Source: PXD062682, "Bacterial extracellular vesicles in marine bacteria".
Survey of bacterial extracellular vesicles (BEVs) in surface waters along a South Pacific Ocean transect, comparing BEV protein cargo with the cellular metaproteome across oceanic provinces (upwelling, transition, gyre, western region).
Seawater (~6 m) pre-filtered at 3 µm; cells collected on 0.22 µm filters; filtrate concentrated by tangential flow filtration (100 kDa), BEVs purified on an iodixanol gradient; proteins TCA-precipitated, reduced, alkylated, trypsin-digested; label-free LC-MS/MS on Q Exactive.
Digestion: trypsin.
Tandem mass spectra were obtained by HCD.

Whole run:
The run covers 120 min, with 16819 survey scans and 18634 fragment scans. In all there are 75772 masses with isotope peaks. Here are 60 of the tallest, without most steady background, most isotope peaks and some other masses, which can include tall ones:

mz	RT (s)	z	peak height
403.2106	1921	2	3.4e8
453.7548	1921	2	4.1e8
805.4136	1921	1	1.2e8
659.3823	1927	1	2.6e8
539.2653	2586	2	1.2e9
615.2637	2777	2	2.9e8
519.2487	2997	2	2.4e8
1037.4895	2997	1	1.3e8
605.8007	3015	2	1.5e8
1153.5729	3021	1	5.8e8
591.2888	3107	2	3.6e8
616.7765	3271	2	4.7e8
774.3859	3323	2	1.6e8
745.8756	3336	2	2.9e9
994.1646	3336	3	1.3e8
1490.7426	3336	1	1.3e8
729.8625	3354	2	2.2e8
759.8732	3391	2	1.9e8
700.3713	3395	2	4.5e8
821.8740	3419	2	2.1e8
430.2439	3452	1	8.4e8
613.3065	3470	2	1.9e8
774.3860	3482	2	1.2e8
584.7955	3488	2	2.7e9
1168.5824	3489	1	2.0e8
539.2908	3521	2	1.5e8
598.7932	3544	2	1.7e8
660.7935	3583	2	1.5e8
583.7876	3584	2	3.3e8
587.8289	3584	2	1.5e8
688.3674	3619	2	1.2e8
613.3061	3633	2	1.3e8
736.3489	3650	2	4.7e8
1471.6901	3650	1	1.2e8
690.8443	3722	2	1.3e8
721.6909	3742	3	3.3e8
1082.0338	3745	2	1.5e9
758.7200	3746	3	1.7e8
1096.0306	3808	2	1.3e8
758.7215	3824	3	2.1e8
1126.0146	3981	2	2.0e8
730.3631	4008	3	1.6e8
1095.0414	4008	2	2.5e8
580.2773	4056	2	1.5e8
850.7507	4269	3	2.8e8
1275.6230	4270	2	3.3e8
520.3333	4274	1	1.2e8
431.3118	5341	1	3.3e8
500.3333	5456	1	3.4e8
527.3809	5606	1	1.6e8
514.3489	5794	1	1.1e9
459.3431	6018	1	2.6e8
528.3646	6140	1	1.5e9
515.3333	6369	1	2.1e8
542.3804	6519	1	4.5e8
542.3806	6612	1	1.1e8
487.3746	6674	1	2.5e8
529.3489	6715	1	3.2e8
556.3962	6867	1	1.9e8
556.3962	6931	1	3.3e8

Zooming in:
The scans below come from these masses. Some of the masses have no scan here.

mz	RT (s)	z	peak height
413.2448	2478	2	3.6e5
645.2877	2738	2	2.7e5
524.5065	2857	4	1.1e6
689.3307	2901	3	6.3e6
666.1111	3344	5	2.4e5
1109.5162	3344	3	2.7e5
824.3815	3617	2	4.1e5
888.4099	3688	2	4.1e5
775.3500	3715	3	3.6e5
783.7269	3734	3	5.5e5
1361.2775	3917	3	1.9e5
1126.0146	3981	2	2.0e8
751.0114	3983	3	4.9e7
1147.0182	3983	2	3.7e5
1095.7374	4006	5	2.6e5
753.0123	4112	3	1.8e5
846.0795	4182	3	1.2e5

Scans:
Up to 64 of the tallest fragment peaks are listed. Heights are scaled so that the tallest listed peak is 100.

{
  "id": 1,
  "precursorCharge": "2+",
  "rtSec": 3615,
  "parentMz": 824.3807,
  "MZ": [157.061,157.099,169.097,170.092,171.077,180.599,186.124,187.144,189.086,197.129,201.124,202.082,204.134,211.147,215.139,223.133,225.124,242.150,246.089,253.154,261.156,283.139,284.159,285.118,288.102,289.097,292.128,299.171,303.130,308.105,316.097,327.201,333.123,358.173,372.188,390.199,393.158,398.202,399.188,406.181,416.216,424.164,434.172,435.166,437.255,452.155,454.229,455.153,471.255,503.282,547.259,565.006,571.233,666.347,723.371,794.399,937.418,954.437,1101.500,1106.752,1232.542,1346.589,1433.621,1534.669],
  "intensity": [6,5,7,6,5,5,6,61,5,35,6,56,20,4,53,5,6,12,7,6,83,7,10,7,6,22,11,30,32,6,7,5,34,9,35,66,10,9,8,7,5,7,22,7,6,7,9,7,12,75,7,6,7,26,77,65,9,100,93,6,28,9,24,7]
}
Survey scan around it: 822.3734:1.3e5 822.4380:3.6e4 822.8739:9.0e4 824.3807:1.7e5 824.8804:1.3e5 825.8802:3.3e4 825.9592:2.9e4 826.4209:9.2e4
Marked peaks: 171.077 is TS-H2O internal, 186.124 is y2-H2O, 187.144 is a2, 189.086 is TS internal, 197.129 is b2-H2O, 202.082 is SN internal, 204.134 is y2, 215.139 is b2, 246.089 is NM internal, 261.156 is y3, 284.159 is b3-H2O, 285.118 is TSN-H2O internal, 289.097 is C(cam)AG internal, 292.128 is AGY internal, 303.130 is TSN internal, 308.105 is FC(cam) internal, 333.123 is SNM internal, 372.188 is y4-H2O, 390.199 is y4, 393.158 is NMF internal, 398.202 is b4-H2O, 399.188 is b4-NH3, 416.216 is b4, 434.172 is TSNM internal, 503.282 is y5, 547.259 is b5, 666.347 is y6, 723.371 is y7, 794.399 is y8, 937.418 is y9-NH3, 954.437 is y9, 1101.500 is y10, 1232.542 is y11, 1346.589 is y12, 1433.621 is y13, 1534.669 is y14
Leading candidate: ITSNMFC(cam)AGYLEGGK (very strong, 99%)

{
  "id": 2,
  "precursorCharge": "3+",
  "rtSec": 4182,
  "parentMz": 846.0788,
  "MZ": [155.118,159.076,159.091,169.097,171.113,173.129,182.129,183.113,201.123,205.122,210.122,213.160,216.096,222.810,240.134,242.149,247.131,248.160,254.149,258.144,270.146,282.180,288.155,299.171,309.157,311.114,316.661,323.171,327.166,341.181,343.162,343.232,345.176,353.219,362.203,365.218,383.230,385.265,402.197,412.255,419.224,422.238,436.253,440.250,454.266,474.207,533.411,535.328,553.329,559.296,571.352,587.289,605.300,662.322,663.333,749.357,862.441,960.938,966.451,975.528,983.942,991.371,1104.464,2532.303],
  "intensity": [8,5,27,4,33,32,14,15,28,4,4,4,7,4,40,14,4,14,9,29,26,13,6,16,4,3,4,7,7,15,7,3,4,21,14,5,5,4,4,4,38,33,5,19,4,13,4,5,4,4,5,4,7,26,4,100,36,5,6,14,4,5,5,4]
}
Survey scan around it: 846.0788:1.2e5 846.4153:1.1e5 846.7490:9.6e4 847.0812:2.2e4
Marked peaks: 159.076 is GT internal, 159.091 is W immonium, 173.129 is a2, 183.113 is b2-H2O, 201.123 is b2, 216.096 is NT internal, 240.134 is ISG-H2O internal, 248.160 is y2, 258.144 is ISG internal, 270.146 is b3-H2O, 288.155 is b3, 345.176 is y3-NH3, 362.203 is y3, 383.230 is b4-H2O, 402.197 is y4-NH3, 419.224 is y4, 587.289 is y5-H2O, 605.300 is y5, 662.322 is y6, 749.357 is y7, 862.441 is y8, 975.528 is y9
Leading candidate: TVSLPRSC(cam)AAAGTEC(cam)LISGWGNTK (strong, 90%)

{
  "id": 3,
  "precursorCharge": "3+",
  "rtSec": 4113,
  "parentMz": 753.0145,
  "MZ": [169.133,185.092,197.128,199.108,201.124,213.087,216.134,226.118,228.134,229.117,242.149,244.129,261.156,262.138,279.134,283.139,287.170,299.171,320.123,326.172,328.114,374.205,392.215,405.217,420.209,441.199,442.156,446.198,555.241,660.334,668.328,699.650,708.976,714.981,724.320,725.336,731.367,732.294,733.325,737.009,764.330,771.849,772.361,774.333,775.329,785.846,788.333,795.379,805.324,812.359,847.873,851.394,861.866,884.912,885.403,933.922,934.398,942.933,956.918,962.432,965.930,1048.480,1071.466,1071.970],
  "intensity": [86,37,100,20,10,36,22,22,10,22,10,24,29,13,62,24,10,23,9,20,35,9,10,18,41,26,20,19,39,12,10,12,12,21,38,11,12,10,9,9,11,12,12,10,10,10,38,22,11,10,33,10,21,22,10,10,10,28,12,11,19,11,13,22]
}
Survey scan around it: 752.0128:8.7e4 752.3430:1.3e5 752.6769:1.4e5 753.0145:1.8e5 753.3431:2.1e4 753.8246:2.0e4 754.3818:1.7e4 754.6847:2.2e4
Marked peaks: no ion series assigned
Leading candidate: no confident match

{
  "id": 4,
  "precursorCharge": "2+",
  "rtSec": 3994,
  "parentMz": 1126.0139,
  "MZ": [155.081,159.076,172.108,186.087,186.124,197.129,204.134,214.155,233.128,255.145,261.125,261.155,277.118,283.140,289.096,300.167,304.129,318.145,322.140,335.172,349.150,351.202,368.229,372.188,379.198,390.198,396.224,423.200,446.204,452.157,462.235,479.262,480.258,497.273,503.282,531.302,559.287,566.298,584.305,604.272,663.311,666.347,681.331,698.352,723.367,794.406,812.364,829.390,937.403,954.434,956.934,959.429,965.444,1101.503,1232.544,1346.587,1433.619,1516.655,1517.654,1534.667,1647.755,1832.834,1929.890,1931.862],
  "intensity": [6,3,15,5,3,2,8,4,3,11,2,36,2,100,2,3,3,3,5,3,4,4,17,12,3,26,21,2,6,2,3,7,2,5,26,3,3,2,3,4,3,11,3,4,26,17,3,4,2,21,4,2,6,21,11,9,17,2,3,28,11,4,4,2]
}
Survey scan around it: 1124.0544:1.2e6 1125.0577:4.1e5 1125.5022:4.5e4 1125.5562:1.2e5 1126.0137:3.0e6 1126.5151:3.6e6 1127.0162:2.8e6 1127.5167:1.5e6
Against scan 1, the neutral mass is about 603.27 Da heavier. Recurring here: scan 1's y7, y8, y9, y10, y11, y12, y13 and y14.
Marked peaks: 155.081 is PG internal, 159.076 is b2, 186.087 is GQ internal, 186.124 is y2-H2O, 204.134 is y2, 233.128 is YP-CO internal, 261.125 is YP internal, 261.155 is y3, 283.140 is PGQ internal, 289.096 is C(cam)AG internal, 304.129 is b3-H2O, 318.145 is YPG internal, 322.140 is b3, 372.188 is y4-H2O, 390.198 is y4, 396.224 is PGQI internal, 446.204 is YPGQ internal, 452.157 is C(cam)AGY internal, 497.273 is PGQIT internal, 503.282 is y5, 584.305 is PGQITS internal, 604.272 is b6, 666.347 is y6, 723.367 is y7, 794.406 is y8, 937.403 is y9-NH3, 954.434 is y9, 956.934 is y18-NH3²⁺, 965.444 is y18²⁺, 1101.503 is y10, 1232.544 is y11, 1346.587 is y12, 1433.619 is y13, 1516.655 is y14-H2O, 1517.654 is y14-H2O+i, 1534.667 is y14, 1647.755 is y15, 1832.834 is y17, 1929.890 is y18
Leading candidate: SAYPGQITSNMFC(cam)AGYLEGGK (very strong, 99%)

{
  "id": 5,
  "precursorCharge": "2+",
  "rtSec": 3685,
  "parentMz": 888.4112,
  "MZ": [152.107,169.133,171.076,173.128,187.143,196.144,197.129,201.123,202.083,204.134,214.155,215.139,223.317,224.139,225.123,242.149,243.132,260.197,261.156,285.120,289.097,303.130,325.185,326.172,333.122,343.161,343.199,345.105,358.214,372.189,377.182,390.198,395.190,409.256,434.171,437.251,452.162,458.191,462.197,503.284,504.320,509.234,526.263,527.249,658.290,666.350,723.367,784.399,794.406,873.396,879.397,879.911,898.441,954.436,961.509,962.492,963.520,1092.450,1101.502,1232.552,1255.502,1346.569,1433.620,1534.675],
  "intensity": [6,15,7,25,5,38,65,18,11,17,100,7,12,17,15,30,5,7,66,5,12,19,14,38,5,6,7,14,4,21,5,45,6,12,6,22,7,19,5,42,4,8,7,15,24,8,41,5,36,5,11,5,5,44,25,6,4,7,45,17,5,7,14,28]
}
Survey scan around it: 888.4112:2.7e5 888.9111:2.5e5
Against scan 1, the neutral mass is about 128.06 Da heavier. Shared peaks include scan 1's y6, y7, y8, y9, y10, y11, y13 and y14. Shifted by that mass: that scan's b2 to 343.199 (b3 here).
Marked peaks: 187.143 is IT-CO internal, 197.129 is IT-H2O internal, 202.083 is SN internal, 204.134 is y2, 214.155 is a2, 215.139 is IT internal, 224.139 is b2-H2O, 225.123 is b2-NH3, 242.149 is b2, 243.132 is LE internal, 261.156 is y3, 285.120 is TSN-H2O internal, 289.097 is C(cam)AG internal, 303.130 is TSN internal, 325.185 is b3-H2O, 326.172 is b3-NH3, 333.122 is SNM internal, 343.199 is b3, 372.189 is y4-H2O, 390.198 is y4, 434.171 is TSNM internal, 452.162 is C(cam)AGY internal, 503.284 is y5, 526.263 is b5-H2O, 527.249 is b5-NH3, 658.290 is b6-NH3, 666.350 is y6, 723.367 is y7, 794.406 is y8, 879.397 is parent-H2O²⁺, 954.436 is y9, 1092.450 is b10-H2O, 1101.502 is y10, 1232.552 is y11, 1433.620 is y13, 1534.675 is y14
Leading candidate: QITSNMFC(cam)AGYLEGGK (very strong, 99%)

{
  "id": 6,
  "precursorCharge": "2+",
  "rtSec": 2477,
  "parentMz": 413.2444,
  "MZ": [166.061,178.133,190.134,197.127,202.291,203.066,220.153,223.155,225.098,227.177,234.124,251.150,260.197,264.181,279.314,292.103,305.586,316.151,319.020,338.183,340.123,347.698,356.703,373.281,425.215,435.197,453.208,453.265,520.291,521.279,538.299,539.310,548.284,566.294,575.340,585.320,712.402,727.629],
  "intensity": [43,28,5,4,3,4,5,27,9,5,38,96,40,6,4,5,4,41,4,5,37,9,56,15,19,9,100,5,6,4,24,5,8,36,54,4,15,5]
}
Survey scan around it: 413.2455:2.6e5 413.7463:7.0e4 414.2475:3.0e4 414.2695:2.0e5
Marked peaks: 203.066 is SD internal, 223.155 is a2, 225.098 is HS internal, 227.177 is IL internal, 251.150 is b2, 260.197 is y2, 316.151 is SDI internal, 338.183 is b3, 340.123 is HSD internal, 347.698 is y6-H2O²⁺, 356.703 is y6²⁺, 373.281 is y3, 425.215 is a4, 435.197 is b4-H2O, 453.208 is b4, 538.299 is a5, 548.284 is b5-H2O, 566.294 is b5, 575.340 is y5, 712.402 is y6
Leading candidate: LHSDILK (strong, 95%)

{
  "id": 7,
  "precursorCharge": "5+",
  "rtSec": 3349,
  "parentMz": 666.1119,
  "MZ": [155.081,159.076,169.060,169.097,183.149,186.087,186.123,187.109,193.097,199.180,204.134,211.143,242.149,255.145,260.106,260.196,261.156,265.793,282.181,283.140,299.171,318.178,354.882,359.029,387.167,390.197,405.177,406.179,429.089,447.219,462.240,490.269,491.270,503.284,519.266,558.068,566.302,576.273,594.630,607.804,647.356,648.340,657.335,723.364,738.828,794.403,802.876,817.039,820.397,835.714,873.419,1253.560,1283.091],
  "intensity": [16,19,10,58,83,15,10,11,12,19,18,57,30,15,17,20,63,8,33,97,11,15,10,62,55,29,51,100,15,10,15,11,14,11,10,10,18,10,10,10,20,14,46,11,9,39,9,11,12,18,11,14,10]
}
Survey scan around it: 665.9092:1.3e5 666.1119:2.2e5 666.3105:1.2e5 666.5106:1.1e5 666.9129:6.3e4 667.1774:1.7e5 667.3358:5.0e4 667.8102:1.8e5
Marked peaks: 169.097 is b2, 186.123 is y2-H2O, 187.109 is y2-NH3, 204.134 is y2, 261.156 is y3, 282.181 is b3, 283.140 is PGQ internal, 299.171 is GQI internal, 390.197 is y4, 503.284 is y5, 648.340 is y6-H2O, 723.364 is y7, 794.403 is y8
Leading candidate: APILSDSSC(cam)KSAYPGQITSNM(ox)FC(cam)AGYLEGGK via the M+1 peak (strong, 85%)

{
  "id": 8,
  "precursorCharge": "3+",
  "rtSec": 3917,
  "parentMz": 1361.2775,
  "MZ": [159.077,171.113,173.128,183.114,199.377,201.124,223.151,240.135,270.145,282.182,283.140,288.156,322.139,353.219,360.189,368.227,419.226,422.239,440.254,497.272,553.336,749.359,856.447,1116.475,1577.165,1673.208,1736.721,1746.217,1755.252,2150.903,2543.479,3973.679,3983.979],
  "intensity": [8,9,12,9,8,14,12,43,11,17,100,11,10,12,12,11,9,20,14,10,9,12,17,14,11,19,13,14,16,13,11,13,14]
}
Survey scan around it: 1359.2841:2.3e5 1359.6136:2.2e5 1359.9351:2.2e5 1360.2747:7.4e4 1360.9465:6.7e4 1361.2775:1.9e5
Marked peaks: no ion series assigned
Leading candidate: unassigned

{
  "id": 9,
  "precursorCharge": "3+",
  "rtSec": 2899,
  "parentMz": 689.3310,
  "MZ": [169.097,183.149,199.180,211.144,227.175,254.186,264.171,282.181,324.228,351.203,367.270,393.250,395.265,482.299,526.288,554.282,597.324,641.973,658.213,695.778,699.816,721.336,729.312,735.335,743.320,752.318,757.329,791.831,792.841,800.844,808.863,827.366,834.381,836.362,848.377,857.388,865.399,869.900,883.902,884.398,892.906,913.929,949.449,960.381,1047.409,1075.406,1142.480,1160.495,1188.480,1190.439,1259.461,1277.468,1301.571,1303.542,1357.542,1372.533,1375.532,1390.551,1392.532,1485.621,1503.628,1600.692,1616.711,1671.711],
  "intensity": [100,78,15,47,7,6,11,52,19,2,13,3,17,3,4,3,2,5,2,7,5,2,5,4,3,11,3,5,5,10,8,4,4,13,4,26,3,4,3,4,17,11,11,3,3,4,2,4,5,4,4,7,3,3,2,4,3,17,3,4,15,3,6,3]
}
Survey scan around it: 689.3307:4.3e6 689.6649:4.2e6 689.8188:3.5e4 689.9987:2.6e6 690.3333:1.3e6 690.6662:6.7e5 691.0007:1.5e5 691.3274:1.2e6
Marked peaks: 169.097 is b3²⁺, 282.181 is b5²⁺, 324.228 is PLI internal, 743.320 is y13-H2O²⁺, 752.318 is y13²⁺, 808.863 is y14²⁺, 865.399 is y15²⁺, 913.929 is y16²⁺, 1485.621 is y13-H2O, 1503.628 is y13, 1616.711 is y14
Leading candidate: (pyro)-QKPLISNSHTDHLM(ox)GC(cam)TK (weak, 60%)

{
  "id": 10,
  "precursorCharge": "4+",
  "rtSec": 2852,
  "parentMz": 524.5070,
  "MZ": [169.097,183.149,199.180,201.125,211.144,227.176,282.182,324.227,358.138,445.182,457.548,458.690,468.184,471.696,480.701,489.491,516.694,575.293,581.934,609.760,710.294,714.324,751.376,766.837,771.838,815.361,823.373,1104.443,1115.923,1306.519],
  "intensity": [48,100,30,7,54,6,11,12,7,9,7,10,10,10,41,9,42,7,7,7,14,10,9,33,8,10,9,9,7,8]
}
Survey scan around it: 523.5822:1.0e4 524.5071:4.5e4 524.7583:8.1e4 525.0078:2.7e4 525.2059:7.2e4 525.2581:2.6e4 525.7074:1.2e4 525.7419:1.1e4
Marked peaks: no ion series assigned
Leading candidate: unknown

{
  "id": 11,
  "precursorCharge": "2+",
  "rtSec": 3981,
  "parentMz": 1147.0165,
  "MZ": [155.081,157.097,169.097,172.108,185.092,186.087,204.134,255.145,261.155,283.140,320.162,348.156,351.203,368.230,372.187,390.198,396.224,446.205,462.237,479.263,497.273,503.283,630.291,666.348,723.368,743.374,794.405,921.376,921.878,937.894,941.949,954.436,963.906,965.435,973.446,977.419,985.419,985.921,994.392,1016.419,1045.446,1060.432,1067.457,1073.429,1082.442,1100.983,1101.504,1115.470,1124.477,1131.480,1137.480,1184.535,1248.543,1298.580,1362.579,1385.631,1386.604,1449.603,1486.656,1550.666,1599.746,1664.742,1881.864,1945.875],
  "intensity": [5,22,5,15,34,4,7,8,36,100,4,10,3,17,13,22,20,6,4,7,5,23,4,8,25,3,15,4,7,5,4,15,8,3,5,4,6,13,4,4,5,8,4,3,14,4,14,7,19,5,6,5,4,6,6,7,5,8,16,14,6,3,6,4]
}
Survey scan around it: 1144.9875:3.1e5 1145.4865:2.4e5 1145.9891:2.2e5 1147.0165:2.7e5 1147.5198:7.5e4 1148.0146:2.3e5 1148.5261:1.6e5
Relative to scan 4, the neutral mass is about 42.01 Da heavier. Shared peaks include scan 4's y3, y4, y5, y6, y7, y8, y9 and y10.
Marked peaks: 155.081 is PG internal, 157.097 is a2, 185.092 is b2, 186.087 is GQ internal, 204.134 is y2, 261.155 is y3, 283.140 is PGQ internal, 320.162 is a3, 348.156 is b3, 372.187 is y4-H2O, 390.198 is y4, 396.224 is PGQI internal, 446.205 is YPGQ internal, 497.273 is PGQIT internal, 503.283 is y5, 630.291 is b6, 666.348 is y6, 723.368 is y7, 743.374 is b7, 794.405 is y8, 954.436 is y9, 973.446 is y18²⁺, 1101.504 is y10, 1184.535 is y11-CH4SO, 1248.543 is y11, 1298.580 is y12-CH4SO, 1362.579 is y12, 1449.603 is y13, 1486.656 is y14-CH4SO, 1550.666 is y14, 1599.746 is y15-CH4SO, 1945.875 is y18
Leading candidate: (+26)-SAYPGQITSNM(ox)FC(cam)AGYLEGGK (strong, 85%)

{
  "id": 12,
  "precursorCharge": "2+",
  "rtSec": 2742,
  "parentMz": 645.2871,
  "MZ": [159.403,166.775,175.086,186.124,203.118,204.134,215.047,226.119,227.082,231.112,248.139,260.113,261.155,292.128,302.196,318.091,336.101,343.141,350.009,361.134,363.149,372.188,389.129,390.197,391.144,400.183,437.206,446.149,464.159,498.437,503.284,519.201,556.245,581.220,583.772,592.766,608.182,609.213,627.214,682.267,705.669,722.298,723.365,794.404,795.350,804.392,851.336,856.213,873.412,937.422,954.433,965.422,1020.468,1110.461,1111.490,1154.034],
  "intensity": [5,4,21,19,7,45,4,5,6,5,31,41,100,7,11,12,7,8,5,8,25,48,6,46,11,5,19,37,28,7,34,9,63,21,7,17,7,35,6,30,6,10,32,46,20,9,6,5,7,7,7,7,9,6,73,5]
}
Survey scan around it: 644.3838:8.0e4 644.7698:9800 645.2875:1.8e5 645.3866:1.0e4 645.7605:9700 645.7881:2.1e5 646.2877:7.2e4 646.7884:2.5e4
Marked peaks: no ion series assigned
Leading candidate: unknown

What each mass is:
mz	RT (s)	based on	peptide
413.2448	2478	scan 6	LHSDILK
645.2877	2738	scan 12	not assigned
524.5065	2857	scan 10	not assigned
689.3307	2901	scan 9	(pyro)-QKPLISNSHTDHLM(ox)GC(cam)TK (uncertain)
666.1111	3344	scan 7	APILSDSSC(cam)KSAYPGQITSNM(ox)FC(cam)AGYLEGGK via the M+1 peak
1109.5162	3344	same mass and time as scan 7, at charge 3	APILSDSSC(cam)KSAYPGQITSNM(ox)FC(cam)AGYLEGGK via the M+1 peak
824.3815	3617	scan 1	ITSNMFC(cam)AGYLEGGK
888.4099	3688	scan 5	QITSNMFC(cam)AGYLEGGK
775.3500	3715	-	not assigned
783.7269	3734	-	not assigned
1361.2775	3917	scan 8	not assigned
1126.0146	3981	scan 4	SAYPGQITSNMFC(cam)AGYLEGGK
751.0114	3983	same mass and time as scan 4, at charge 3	SAYPGQITSNMFC(cam)AGYLEGGK
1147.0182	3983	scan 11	(+26)-SAYPGQITSNM(ox)FC(cam)AGYLEGGK
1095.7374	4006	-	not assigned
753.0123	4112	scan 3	not assigned
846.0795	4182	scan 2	TVSLPRSC(cam)AAAGTEC(cam)LISGWGNTK